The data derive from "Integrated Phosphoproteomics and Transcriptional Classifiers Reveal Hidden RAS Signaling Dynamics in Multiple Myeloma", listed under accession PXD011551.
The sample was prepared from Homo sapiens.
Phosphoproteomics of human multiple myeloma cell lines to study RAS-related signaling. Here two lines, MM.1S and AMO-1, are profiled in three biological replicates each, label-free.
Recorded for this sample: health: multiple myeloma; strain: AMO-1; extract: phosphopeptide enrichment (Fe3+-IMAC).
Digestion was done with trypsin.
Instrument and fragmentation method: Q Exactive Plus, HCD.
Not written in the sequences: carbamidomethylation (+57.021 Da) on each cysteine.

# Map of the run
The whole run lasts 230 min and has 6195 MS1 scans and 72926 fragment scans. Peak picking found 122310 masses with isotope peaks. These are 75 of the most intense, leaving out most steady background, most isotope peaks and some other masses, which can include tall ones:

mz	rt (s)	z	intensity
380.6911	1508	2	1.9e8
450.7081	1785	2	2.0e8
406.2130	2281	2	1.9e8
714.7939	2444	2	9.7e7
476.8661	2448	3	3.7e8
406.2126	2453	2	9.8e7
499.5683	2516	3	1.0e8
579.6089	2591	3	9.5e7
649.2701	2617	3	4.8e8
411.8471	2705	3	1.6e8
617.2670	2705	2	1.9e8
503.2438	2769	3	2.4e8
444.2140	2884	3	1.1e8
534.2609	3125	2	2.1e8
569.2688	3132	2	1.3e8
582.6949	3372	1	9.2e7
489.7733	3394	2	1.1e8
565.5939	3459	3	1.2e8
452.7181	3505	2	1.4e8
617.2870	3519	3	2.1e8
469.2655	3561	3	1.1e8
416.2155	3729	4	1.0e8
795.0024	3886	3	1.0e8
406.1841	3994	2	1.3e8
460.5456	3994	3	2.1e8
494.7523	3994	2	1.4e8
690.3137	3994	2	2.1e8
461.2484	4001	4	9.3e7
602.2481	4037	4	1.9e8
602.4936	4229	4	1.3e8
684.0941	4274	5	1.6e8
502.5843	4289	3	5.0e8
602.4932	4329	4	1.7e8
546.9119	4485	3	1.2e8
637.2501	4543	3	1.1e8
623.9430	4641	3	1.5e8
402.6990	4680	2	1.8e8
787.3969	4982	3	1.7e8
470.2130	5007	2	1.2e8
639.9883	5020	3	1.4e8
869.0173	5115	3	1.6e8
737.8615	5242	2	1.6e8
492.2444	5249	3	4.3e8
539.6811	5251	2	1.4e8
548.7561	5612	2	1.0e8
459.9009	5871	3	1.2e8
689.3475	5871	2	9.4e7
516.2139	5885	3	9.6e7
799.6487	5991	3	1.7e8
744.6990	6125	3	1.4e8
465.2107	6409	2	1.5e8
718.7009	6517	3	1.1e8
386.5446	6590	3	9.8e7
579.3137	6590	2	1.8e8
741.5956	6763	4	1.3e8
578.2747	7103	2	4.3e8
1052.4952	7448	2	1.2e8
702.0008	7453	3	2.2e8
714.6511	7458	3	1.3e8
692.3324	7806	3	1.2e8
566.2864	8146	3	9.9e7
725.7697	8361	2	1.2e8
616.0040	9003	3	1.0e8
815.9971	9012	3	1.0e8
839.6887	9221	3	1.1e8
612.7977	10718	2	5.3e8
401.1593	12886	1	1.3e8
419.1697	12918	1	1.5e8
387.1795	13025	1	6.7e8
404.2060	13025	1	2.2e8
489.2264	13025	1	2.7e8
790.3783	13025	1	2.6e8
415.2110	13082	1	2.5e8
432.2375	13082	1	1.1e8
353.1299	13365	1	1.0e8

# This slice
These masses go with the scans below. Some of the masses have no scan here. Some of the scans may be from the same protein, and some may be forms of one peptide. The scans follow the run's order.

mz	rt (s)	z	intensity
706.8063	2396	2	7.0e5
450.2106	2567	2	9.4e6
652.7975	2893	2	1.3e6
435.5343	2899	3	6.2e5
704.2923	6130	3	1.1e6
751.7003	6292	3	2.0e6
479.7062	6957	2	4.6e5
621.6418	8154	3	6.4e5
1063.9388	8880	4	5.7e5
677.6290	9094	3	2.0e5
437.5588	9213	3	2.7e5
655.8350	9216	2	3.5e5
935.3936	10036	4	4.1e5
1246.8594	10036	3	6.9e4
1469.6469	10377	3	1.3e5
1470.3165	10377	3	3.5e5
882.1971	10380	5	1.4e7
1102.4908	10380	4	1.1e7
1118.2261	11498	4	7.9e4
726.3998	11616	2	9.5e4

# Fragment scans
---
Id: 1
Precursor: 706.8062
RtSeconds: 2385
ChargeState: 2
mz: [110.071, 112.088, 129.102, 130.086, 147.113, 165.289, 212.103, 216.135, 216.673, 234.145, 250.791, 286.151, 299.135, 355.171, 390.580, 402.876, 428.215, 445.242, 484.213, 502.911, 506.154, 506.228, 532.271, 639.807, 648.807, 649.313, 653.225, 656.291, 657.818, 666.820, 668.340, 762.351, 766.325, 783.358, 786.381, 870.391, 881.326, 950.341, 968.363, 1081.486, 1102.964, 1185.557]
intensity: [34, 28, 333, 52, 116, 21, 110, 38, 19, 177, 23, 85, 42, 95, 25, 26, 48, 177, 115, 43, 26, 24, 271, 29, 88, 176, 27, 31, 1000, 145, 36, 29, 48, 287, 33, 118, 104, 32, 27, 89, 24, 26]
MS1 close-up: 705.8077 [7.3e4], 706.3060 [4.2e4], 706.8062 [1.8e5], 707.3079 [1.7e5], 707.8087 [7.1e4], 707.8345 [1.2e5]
Marked peaks:
147.113,y1 +K
234.145,y2 +S
445.242,y4 +PN
532.271,y5 +S
286.151,b2 +RE
653.225,b5 +S(+79.97)EA
766.325,b6 +L
881.326,b7 +D
968.363,b8 +S
129.102,y1-H2O
130.086,y1-NH3
216.135,y2-H2O
428.215,y4-NH3
355.171,b3-H3PO4
484.213,b4-H3PO4
668.340,b6-H3PO4
783.358,b7-H3PO4
870.391,b8-H3PO4
1081.486,b10-H3PO4
657.818,precursor-H3PO4++
212.103,int PN
299.135,int SPN
112.088,imm R-NH3
Potential peptides: {"RES(+79.97)EALDSPNSK": "very strong, 99%"}

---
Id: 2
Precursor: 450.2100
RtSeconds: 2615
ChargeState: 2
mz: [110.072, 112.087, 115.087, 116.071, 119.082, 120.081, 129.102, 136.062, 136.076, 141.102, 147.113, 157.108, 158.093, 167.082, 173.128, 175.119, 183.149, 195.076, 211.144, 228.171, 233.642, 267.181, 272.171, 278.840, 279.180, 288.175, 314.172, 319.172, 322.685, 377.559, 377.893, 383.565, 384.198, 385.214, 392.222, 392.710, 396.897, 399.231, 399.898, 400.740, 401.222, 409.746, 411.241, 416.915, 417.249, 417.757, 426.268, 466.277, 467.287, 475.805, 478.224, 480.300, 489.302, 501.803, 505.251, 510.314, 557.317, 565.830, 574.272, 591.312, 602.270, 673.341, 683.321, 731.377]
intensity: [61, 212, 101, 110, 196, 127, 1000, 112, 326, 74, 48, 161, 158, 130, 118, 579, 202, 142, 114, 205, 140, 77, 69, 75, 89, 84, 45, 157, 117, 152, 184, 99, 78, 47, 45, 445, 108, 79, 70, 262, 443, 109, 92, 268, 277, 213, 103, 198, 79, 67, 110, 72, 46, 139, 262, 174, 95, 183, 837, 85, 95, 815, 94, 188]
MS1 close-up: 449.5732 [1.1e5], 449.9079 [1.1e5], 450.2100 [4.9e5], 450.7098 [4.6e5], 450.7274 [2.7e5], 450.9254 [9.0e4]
Marked peaks:
175.119,y1 +R
319.172,y3 +SG
505.251,y4 +W
228.171,b2 +KV
157.108,y1-H2O
158.093,y1-NH3
574.272,y5-H3PO4
673.341,y6-H3PO4
211.144,b2-NH3
314.172,b6-H3PO4++
401.222,precursor-H3PO4++
112.087,imm R-NH3
Potential peptides: {"KVS(+79.97)WSGR": "very strong, 99%"}

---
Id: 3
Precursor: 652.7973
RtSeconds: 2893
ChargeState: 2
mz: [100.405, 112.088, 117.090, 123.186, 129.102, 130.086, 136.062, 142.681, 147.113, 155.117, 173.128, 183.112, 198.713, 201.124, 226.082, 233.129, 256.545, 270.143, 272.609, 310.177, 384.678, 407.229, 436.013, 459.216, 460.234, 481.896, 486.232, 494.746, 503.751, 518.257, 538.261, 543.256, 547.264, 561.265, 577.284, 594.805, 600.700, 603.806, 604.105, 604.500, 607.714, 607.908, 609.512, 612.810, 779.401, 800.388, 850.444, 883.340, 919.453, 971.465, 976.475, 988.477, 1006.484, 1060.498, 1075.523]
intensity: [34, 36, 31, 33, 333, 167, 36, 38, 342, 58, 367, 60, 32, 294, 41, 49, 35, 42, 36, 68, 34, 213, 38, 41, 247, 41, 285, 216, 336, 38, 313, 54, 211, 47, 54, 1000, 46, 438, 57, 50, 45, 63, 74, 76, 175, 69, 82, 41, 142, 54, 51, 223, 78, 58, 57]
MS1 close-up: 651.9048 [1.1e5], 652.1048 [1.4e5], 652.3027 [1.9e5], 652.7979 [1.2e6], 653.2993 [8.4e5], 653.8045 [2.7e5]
Marked peaks:
147.113,y1 +K
310.177,y2 +Y
407.229,y3 +P
779.401,y6 +SRE
850.444,y7 +A
201.124,b2 +LS
129.102,y1-H2O
130.086,y1-NH3
518.257,y4-H2O
460.234,y8-H3PO4++
503.751,y9-H3PO4++
547.264,y10-H3PO4++
183.112,b2-H2O
270.143,b3-H2O
800.388,b8-H3PO4
1060.498,b10-H3PO4
173.128,a2
603.806,precursor-H3PO4++
112.088,imm R-NH3
Potential peptides: {"LSSS(+79.97)ASREPYK": "strong, 95%"}

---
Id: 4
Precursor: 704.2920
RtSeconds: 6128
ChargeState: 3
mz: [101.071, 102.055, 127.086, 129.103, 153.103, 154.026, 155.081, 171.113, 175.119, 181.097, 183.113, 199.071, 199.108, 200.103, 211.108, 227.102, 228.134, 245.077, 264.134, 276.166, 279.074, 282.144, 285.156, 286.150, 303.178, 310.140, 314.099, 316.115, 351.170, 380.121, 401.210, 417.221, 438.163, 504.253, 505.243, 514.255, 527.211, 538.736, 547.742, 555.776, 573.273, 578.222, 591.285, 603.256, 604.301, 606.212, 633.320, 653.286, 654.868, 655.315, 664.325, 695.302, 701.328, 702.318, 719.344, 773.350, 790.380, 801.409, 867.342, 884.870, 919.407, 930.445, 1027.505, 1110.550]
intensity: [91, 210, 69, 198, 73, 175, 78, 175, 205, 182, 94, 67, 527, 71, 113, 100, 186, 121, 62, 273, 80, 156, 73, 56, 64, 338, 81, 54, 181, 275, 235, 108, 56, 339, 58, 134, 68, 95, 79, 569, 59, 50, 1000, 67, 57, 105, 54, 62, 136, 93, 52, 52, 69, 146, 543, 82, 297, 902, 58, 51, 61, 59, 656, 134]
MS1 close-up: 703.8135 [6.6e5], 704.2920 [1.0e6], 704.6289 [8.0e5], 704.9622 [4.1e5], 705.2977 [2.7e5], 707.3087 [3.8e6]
Marked peaks:
175.119,y1 +R
303.178,y2 +Q
417.221,y3 +N
504.253,y4 +S
591.285,y5 +S
719.344,y6 +Q
790.380,y7 +A
228.134,b2 +LN
285.156,b3 +G
286.150,y2-NH3
573.273,y5-H2O
701.328,y6-H2O
702.318,y6-NH3
351.170,y6-H2O++
773.350,y7-NH3
211.108,b2-NH3
316.115,int DEA
101.071,imm Q
102.055,imm E
Potential peptides: {"LNGPGENVS(+79.97)EDEAQSSNQR": "very strong, 99%"}

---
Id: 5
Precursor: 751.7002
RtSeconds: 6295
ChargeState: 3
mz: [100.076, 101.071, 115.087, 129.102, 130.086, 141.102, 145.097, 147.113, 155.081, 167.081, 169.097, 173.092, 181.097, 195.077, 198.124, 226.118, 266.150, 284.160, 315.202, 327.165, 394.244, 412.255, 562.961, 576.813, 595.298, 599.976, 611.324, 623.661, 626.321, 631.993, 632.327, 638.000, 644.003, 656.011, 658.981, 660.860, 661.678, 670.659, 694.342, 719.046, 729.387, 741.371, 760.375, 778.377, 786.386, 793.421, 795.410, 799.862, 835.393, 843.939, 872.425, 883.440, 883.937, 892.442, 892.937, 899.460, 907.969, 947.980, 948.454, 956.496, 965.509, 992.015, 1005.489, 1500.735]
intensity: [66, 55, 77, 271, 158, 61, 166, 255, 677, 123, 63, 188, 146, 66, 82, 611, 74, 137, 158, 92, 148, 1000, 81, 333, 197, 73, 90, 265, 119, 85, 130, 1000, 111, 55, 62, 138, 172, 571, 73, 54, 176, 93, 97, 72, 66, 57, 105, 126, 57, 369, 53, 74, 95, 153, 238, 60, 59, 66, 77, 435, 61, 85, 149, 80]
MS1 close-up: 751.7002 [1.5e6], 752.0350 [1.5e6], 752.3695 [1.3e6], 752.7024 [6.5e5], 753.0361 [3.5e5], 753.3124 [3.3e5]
Marked peaks:
147.113,y1 +K
315.202,y3 +PA
412.255,y4 +P
576.813,y10++
778.377,y13++ +HVS(+79.97)
892.937,y15++ +TQ
1005.489,y17++ +PQ
670.659,y17+++
173.092,b2 +AT
129.102,y1-H2O
130.086,y1-NH3
394.244,y4-H2O
611.324,y11-H3PO4++
660.860,y12-H3PO4++
729.387,y13-H3PO4++
793.421,y14-H3PO4++
843.939,y15-H3PO4++
907.969,y16-H3PO4++
956.496,y17-H3PO4++
992.015,y18-H3PO4++
155.081,b2-H2O
226.118,b3-H2O
694.342,b13-H3PO4++
872.425,b16-H3PO4++
145.097,a2
719.046,precursor-H3PO4+++
141.102,int AP-CO
169.097,int AP
266.150,int PPA
327.165,int PQT
741.371,int PMRQVE
101.071,imm Q
Potential peptides: {"ATAPQTQHVS(+79.97)PMRQVEPPAK": "very strong, 99%"}

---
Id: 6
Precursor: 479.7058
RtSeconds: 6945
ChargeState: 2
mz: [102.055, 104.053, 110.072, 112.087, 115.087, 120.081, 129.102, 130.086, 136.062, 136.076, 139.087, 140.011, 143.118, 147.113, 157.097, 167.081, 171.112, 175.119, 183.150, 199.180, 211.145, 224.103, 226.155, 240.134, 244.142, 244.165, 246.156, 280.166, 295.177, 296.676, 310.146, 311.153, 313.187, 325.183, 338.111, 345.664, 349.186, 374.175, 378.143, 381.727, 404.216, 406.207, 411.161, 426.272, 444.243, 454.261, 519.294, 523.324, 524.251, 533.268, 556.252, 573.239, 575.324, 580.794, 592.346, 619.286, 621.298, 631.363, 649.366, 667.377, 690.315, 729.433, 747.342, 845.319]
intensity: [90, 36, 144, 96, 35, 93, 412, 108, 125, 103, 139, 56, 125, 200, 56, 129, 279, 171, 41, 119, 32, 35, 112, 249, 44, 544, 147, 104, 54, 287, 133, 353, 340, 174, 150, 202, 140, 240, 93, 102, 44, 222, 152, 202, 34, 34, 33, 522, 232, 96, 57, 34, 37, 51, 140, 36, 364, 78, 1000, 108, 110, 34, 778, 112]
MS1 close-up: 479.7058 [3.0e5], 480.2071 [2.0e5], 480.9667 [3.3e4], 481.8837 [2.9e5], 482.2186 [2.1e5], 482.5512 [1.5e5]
Marked peaks:
147.113,y1 +K
244.165,y2 +P
411.161,y3 +S(+79.97)
524.251,y4 +L
621.298,y5 +P
311.153,y5++
845.319,y7 +GS(+79.97)
171.112,b2 +IG
338.111,b3 +S(+79.97)
129.102,y1-H2O
130.086,y1-NH3
226.155,y2-H2O
313.187,y3-H3PO4
426.272,y4-H3PO4
523.324,y5-H3PO4
690.315,y6-H3PO4
345.664,y6-H3PO4++
747.342,y7-H3PO4
374.175,y7-H3PO4++
240.134,b3-H3PO4
143.118,a2
183.150,int PL-CO
211.145,int PL
378.143,int S(+79.97)PL
Potential peptides: {"IGS(+79.97)PLS(+79.97)PK": "very strong, 99%"}

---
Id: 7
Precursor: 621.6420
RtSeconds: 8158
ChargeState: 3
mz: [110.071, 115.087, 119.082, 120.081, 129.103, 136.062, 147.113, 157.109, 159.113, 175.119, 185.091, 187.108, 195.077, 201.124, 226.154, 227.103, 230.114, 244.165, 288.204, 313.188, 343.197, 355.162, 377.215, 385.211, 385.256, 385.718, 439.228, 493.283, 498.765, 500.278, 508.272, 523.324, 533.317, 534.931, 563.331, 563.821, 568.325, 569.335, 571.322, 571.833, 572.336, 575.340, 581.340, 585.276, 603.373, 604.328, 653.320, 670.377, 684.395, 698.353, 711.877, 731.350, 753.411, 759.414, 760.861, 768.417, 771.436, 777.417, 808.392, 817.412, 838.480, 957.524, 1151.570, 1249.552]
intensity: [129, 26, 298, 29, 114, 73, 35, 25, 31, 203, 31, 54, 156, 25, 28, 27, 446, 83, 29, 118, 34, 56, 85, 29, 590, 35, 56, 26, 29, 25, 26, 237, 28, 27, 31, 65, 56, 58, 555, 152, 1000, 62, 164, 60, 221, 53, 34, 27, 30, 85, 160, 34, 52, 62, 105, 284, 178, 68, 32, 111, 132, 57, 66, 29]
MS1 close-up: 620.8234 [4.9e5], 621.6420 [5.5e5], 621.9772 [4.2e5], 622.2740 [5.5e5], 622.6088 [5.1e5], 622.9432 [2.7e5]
Marked peaks:
175.119,y1 +R
288.204,y2 +L
385.256,y3 +P
500.278,y4 +D
838.480,y7 +PQL
653.320,y11++
760.861,y13++ +SQ
817.412,y14++ +L
230.114,b2 +TQ
343.197,b3 +L
157.109,y1-H2O
604.328,y11-H3PO4++
711.877,y13-H3PO4++
768.417,y14-H3PO4++
808.392,y14-H2O++
Potential peptides: {"TQLSQGRSS(+79.97)PQLDPLR": "strong, 90%", "TQLSQGRS(+79.97)SPQLDPLR": "very weak, 10%"}
The peaks do not settle the modification site.

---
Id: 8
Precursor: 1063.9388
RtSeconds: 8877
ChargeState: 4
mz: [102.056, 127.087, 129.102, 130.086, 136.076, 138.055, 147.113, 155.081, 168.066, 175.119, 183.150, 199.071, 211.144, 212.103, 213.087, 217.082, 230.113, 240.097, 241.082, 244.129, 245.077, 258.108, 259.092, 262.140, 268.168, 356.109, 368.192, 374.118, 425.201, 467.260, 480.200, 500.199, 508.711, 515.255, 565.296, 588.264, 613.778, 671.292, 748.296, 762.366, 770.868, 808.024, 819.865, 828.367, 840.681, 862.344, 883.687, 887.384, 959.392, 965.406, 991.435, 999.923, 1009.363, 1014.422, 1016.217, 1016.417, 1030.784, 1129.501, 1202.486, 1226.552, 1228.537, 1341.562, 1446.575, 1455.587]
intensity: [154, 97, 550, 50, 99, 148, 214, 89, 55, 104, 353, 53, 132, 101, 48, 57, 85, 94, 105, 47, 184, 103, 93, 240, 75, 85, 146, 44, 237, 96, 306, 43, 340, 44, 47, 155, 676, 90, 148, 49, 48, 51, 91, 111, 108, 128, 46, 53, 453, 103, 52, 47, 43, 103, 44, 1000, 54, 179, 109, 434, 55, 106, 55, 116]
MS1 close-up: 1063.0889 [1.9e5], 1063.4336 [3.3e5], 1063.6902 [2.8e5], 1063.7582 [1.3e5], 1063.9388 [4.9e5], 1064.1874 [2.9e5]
Marked peaks:
147.113,y1 +K
262.140,y2 +D
425.201,y3 +Y
588.264,y4 +Y
748.296,y5 +C
862.344,y6 +N
959.392,y7 +P
480.200,y7++
1016.417,y8 +G
508.711,y8++
1129.501,y9 +L
1226.552,y10 +P
613.778,y10++
1341.562,y11 +D
671.292,y11++
258.108,b2 +QE
770.868,b15++
828.367,b16++ +D
1455.587,b27++
129.102,y1-H2O
130.086,y1-NH3
244.129,y2-H2O
500.199,y8-NH3++
240.097,b2-H2O
241.082,b2-NH3
368.192,b3-H2O
565.296,b5-NH3
819.865,b16-NH3++
991.435,b19-NH3++
1446.575,b27-H2O++
230.113,a2
127.087,int GP-CO
155.081,int GP
183.150,int PL-CO
199.071,int DT-H2O
211.144,int PL
212.103,int PN
213.087,int DP
217.082,int DT
245.077,int ED
259.092,int EE
268.168,int PLG
356.109,int DEE-H2O
374.118,int DEE
102.056,imm E
136.076,imm Y
Potential peptides: {"QEKPVNGEDKGDSGVDTQNS(+79.97)EGNADEEDPLGPNCYYDK with an M+2 precursor": "weak, 50%", "QEKPVNGEDKGDSGVDT(+79.97)QNSEGNADEEDPLGPNCYYDK with an M+2 precursor": "very weak, 25%", "QEKPVNGEDKGDS(+79.97)GVDTQNSEGNADEEDPLGPNCYYDK with an M+2 precursor": "very weak, 5%", "another sequence or form": "very weak, 20%"}
The peaks do not settle the modification site.

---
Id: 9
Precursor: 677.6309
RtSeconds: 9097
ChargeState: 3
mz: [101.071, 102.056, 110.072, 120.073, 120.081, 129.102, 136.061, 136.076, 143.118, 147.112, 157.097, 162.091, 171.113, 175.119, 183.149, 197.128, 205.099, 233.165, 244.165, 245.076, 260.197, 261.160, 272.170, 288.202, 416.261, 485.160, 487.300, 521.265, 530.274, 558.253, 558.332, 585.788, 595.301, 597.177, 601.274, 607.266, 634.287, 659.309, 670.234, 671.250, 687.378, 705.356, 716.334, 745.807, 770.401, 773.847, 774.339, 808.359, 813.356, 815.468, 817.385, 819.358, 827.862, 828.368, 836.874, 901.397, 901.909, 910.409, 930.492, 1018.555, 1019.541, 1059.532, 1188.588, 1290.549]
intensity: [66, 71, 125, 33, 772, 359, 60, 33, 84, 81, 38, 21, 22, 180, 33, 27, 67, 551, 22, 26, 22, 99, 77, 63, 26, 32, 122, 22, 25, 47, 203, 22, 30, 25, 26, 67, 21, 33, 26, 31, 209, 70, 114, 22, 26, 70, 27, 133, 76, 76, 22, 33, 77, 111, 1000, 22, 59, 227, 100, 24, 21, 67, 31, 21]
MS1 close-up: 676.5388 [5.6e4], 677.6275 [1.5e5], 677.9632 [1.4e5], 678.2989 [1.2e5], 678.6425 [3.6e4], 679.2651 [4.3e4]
Marked peaks:
175.119,y1 +R
288.202,y2 +L
416.261,y3 +Q
487.300,y4 +A
558.332,y5 +A
687.378,y6 +E
815.468,y7 +K
930.492,y8 +D
1059.532,y9 +E
530.274,y9++
1188.588,y10 +E
659.309,y11++ +E
716.334,y12++ +N
773.847,y13++ +D
261.160,b2 +LF
521.265,y9-H2O++
585.788,y10-H2O++
808.359,y14-H3PO4++
836.874,y15-H3PO4++
910.409,y16-H3PO4++
233.165,a2
245.076,int ED
101.071,imm Q
102.056,imm E
120.081,imm F
Potential peptides: {"LFGS(+79.97)DNEEEDKEAAQLR": "very strong, 99%"}

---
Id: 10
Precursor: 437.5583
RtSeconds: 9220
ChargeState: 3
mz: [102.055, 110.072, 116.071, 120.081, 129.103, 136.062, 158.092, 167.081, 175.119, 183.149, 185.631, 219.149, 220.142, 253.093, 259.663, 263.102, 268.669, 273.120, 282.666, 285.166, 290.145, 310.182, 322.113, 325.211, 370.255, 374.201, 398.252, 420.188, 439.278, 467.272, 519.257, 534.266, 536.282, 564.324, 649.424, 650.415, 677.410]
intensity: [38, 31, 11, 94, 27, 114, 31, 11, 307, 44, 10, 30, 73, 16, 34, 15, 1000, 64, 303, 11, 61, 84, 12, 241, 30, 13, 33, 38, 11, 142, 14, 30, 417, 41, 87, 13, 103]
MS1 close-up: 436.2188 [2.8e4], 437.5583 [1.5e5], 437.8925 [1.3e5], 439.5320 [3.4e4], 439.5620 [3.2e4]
Marked peaks:
175.119,y1 +R
290.145,y2 +D
536.282,y4 +VF
285.166,b3 +ARG
398.252,b4 +I
158.092,y1-NH3
273.120,y2-NH3
420.188,y3-NH3
519.257,y4-NH3
467.272,b5-H3PO4
564.324,b6-H3PO4
282.666,b6-H3PO4++
677.410,b7-H3PO4
370.255,a4
263.102,int FD
120.081,imm F
Potential peptides: {"ARGIS(+79.97)PIVFDR": "very strong, 99%"}

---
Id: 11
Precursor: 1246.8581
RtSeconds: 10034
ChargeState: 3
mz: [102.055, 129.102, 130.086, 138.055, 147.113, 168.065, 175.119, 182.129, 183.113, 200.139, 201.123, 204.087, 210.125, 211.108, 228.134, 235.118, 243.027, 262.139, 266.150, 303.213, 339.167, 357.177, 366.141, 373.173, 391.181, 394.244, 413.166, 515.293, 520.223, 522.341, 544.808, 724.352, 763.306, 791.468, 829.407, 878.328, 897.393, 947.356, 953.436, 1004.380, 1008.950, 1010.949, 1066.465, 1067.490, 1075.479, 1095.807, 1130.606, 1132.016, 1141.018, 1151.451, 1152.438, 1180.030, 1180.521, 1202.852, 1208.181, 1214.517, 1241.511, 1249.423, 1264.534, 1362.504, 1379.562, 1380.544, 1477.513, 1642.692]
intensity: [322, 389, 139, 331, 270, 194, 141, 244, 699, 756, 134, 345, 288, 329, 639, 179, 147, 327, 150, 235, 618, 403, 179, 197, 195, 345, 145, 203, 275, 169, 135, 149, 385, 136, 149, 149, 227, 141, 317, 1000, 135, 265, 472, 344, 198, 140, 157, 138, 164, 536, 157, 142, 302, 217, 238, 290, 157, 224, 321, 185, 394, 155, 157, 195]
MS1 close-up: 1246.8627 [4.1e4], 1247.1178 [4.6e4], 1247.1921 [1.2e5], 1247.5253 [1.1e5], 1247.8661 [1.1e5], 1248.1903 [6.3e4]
Marked peaks:
147.113,y1 +K
262.139,y2 +D
391.181,y3 +E
520.223,y4 +E
763.306,y6 +NE
878.328,y7 +D
1249.423,y10 +FGS(+79.97)
1362.504,y11 +L
1477.513,y12 +D
228.134,b2 +QV
357.177,b3 +E
129.102,y1-H2O
130.086,y1-NH3
373.173,y3-H2O
947.356,y8-H3PO4
1004.380,y9-H3PO4
1151.451,y10-H3PO4
1264.534,y11-H3PO4
1379.562,y12-H3PO4
1642.692,y30-H3PO4++
210.125,b2-H2O
211.108,b2-NH3
339.167,b3-H2O
515.293,b10-NH3++
1130.606,b11-NH3
829.407,b16-NH3++
1008.950,b19-NH3++
1066.465,b20-NH3++
1180.030,b22-H2O++
1180.521,b22-NH3++
200.139,a2
266.150,int PPA
394.244,int PPAK
413.166,int PAED
522.341,int PPAKK
102.055,imm E
Potential peptides: {"QVEPPAKKPATPAEDDEDDDIDLFGS(+79.97)DNEEEDK": "strong, 90%"}

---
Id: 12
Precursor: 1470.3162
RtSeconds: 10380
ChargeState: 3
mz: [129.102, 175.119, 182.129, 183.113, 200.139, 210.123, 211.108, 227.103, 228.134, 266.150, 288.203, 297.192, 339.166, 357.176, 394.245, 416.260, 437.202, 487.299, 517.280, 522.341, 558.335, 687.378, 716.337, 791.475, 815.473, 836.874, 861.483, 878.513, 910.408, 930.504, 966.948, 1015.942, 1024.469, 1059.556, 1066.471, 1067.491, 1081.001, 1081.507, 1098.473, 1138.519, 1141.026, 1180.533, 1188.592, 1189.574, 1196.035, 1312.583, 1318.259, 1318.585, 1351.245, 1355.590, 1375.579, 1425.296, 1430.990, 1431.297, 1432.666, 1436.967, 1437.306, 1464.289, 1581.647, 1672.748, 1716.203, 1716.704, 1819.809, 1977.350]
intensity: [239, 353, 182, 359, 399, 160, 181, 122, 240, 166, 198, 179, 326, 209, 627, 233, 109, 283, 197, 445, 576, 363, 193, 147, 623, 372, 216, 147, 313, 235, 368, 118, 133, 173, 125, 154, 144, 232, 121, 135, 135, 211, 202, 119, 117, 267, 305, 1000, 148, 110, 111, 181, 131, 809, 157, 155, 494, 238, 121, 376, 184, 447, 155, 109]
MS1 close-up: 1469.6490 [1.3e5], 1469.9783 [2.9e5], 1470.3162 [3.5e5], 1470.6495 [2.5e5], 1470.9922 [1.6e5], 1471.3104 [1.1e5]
Marked peaks:
175.119,y1 +R
288.203,y2 +L
416.260,y3 +Q
487.299,y4 +A
558.335,y5 +A
687.378,y6 +E
815.473,y7 +K
930.504,y8 +D
1059.556,y9 +E
1188.592,y10 +E
716.337,y12++ +NE
1015.942,y17++
1716.704,y30++
1977.350,y35++
228.134,b2 +QV
357.176,b3 +E
878.513,b8
1672.748,y15-H3PO4
836.874,y15-H3PO4++
1819.809,y16-H3PO4
910.408,y16-H3PO4++
966.948,y17-H3PO4++
1024.469,y18-H3PO4++
1081.001,y19-H3PO4++
1138.519,y20-H3PO4++
1196.035,y21-H3PO4++
1375.579,y24-H3PO4++
1581.647,y28-H3PO4++
210.123,b2-H2O
211.108,b2-NH3
339.166,b3-H2O
437.202,b4-NH3
861.483,b8-NH3
1066.471,b20-NH3++
1180.533,b22-NH3++
200.139,a2
227.103,int EP
266.150,int PPA
297.192,int PAK
394.245,int PPAK
522.341,int PPAKK
1081.507,y19-H3PO4++ isotope
Potential peptides: {"QVEPPAKKPATPAEDDEDDDIDLFGS(+79.97)DNEEEDKEAAQLR with an M+2 precursor": "very strong, 99%"}

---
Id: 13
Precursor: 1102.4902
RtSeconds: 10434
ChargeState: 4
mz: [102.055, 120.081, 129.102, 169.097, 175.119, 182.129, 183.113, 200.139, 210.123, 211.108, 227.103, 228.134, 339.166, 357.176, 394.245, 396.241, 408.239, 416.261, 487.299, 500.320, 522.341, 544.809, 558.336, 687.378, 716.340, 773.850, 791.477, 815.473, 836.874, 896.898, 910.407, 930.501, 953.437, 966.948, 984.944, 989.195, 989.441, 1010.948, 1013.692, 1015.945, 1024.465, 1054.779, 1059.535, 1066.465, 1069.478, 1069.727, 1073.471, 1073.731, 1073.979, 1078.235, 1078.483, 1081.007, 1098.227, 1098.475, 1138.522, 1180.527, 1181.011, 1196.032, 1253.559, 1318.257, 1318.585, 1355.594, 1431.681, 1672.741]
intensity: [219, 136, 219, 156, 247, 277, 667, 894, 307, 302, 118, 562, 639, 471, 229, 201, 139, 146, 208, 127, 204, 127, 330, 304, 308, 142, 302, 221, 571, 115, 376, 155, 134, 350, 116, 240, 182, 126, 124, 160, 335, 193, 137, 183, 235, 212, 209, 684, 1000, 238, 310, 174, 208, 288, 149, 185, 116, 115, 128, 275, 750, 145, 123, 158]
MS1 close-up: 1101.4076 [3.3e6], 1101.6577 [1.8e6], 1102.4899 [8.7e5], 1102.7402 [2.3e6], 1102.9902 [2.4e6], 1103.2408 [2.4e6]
Compared with scan 11, this peptide measures about 668.38 Da heavier. Recurring here: that scan's b2 and b3. Shifted by that mass: scan 11's y1 to 815.473 (y7 here), y2 to 930.501 (y8 here), y6 to 1431.681 (y12 here).
Marked peaks:
175.119,y1 +R
416.261,y3 +QL
487.299,y4 +A
558.336,y5 +A
687.378,y6 +E
815.473,y7 +K
408.239,y7++
930.501,y8 +D
1059.535,y9 +E
1431.681,y12 +NEE
716.340,y12++
773.850,y13++ +D
1015.945,y17++
1318.585,y35+++
228.134,b2 +QV
357.176,b3 +E
1672.741,y15-H3PO4
836.874,y15-H3PO4++
910.407,y16-H3PO4++
966.948,y17-H3PO4++
1024.465,y18-H3PO4++
1081.007,y19-H3PO4++
1138.522,y20-H3PO4++
1196.032,y21-H3PO4++
210.123,b2-H2O
211.108,b2-NH3
339.166,b3-H2O
1066.465,b20-NH3++
1180.527,b22-NH3++
200.139,a2
1098.227,precursor-NH3++++
169.097,int PA
227.103,int EP
394.245,int PPAK
522.341,int PPAKK
102.055,imm E
120.081,imm F
1098.475,precursor-NH3++++ isotope
Potential peptides: {"QVEPPAKKPATPAEDDEDDDIDLFGS(+79.97)DNEEEDKEAAQLR": "very strong, 99%"}

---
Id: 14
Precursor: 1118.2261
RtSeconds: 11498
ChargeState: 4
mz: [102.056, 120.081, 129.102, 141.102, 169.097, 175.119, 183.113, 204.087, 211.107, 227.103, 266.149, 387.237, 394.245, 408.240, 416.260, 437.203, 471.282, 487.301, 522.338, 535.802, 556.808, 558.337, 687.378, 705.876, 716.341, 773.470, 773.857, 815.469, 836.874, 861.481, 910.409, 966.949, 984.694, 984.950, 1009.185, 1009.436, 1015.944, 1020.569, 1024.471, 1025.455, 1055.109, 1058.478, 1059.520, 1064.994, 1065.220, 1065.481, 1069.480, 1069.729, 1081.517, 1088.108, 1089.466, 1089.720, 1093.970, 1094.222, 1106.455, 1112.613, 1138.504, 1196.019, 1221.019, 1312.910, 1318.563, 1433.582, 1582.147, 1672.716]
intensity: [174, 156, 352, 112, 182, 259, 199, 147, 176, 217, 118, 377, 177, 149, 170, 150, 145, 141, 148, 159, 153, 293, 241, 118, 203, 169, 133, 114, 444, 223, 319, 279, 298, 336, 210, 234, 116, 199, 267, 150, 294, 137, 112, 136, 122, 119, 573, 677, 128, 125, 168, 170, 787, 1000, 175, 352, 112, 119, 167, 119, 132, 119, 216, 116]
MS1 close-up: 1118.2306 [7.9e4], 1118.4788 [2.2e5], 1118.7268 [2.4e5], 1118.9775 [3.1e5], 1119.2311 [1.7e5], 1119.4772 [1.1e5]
Relative to scan 13, this peptide measures about 62.94 Da heavier. Recurring here: that scan's y4, y5, y6, y7, y7++, y12++, y13++ and y17++.
Marked peaks:
175.119,y1 +R
416.260,y3 +QL
487.301,y4 +A
558.337,y5 +A
687.378,y6 +E
815.469,y7 +K
408.240,y7++
716.341,y12++
773.857,y13++ +D
1015.944,y17++
1582.147,y27++
211.107,b2 +(-17.03)-QV
437.203,b4 +EP
861.481,b8
1106.455,b20++
1672.716,y15-H3PO4
836.874,y15-H3PO4++
910.409,y16-H3PO4++
966.949,y17-H3PO4++
1024.471,y18-H3PO4++
1138.504,y20-H3PO4++
1196.019,y21-H3PO4++
1112.613,b11-H3PO4
556.808,b11-H3PO4++
183.113,a2
266.149,int PPA
394.245,int PPAK
522.338,int PPAKK
102.056,imm E
120.081,imm F
Potential peptides: {"(-17.03)-QVEPPAKKPAT(+79.97)PAEDDEDDDIDLFGS(+79.97)DNEEEDKEAAQLR": "very strong, 99%"}

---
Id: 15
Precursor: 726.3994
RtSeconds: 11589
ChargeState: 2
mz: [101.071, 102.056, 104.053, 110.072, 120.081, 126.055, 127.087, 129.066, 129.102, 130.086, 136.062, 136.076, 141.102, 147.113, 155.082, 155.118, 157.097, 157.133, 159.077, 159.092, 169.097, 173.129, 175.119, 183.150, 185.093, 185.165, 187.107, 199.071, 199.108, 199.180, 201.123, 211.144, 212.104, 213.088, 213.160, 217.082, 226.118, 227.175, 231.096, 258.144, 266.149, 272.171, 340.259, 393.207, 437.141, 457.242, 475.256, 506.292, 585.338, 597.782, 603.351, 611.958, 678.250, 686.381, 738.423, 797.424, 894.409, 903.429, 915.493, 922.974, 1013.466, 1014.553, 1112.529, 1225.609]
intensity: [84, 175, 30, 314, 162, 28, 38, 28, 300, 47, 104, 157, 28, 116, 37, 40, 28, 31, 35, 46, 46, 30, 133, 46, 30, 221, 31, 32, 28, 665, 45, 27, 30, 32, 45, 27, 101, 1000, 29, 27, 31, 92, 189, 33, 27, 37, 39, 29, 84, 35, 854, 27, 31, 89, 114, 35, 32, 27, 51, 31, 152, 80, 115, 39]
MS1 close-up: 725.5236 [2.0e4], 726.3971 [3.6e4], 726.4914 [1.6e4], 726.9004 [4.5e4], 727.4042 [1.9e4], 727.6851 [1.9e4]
Marked peaks:
147.113,y1 +K
506.292,y4 +PYV
603.351,y5 +P
1013.466,y8 +TQT(+79.97)
1112.529,y9 +V
1225.609,y10 +I
227.175,b2 +IL
340.259,b3 +I
129.102,y1-H2O
130.086,y1-NH3
686.381,y6-H3PO4
894.409,y7-H2O
915.493,y8-H3PO4
1014.553,y9-H3PO4
199.180,a2
173.129,int VT-CO
185.165,int IV-CO
201.123,int VT
213.160,int IV
457.242,int PPYV
101.071,imm Q
136.076,imm Y
Potential peptides: {"ILIVTQT(+79.97)PPYVK": "strong, 95%"}

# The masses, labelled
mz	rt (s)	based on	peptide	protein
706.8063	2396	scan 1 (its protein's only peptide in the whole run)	RES(+79.97)EALDSPNSK	ATXN1L (rests on one peptide)
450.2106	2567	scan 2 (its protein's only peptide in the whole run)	KVS(+79.97)WSGR	CLCN7 (rests on one peptide)
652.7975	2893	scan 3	LSSS(+79.97)ASREPYK	YTHDC1
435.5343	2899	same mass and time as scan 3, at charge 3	LSSS(+79.97)ASREPYK	YTHDC1
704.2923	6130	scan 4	LNGPGENVS(+79.97)EDEAQSSNQR	LARP1B
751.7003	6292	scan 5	ATAPQTQHVS(+79.97)PMRQVEPPAK	EEF1D
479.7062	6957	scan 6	IGS(+79.97)PLS(+79.97)PK	LARP1B
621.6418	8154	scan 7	TQLSQGRSS(+79.97)PQLDPLR (site uncertain)	LSM14A
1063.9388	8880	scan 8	QEKPVNGEDKGDSGVDTQNS(+79.97)EGNADEEDPLGPNCYYDK with an M+2 precursor (uncertain)	LSM14A, if the peptide is right
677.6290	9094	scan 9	LFGS(+79.97)DNEEEDKEAAQLR	EEF1D
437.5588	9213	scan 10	ARGIS(+79.97)PIVFDR	YTHDC1
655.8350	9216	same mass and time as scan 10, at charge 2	ARGIS(+79.97)PIVFDR	YTHDC1
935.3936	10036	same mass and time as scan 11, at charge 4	QVEPPAKKPATPAEDDEDDDIDLFGS(+79.97)DNEEEDK	EEF1D
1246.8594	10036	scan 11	QVEPPAKKPATPAEDDEDDDIDLFGS(+79.97)DNEEEDK	EEF1D
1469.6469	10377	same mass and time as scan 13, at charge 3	QVEPPAKKPATPAEDDEDDDIDLFGS(+79.97)DNEEEDKEAAQLR	EEF1D
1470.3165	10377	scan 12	QVEPPAKKPATPAEDDEDDDIDLFGS(+79.97)DNEEEDKEAAQLR with an M+2 precursor	EEF1D
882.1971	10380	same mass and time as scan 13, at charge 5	QVEPPAKKPATPAEDDEDDDIDLFGS(+79.97)DNEEEDKEAAQLR	EEF1D
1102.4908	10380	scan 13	QVEPPAKKPATPAEDDEDDDIDLFGS(+79.97)DNEEEDKEAAQLR	EEF1D
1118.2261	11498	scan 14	(-17.03)-QVEPPAKKPAT(+79.97)PAEDDEDDDIDLFGS(+79.97)DNEEEDKEAAQLR	EEF1D
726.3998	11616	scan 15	ILIVTQT(+79.97)PPYVK	LARP1B

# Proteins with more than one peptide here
- Scans 3 and 10: 2 peptides of YTH domain-containing protein 1 (YTHDC1, Q96MU7). These scans cover residues 117-127 and 304-314 of its 727 residues.
- Scans 4, 6 and 15: 3 peptides of La-related protein 1B (LARP1B, Q659C4). These scans cover residues 52-70, 338-345 and 448-459 of its 914 residues.
- Scans 5, 9, 11, 12, 13 and 14: 4 peptides of Elongation factor 1-delta (EEF1D, P29692). These scans cover residues 124-175 of its 281 residues.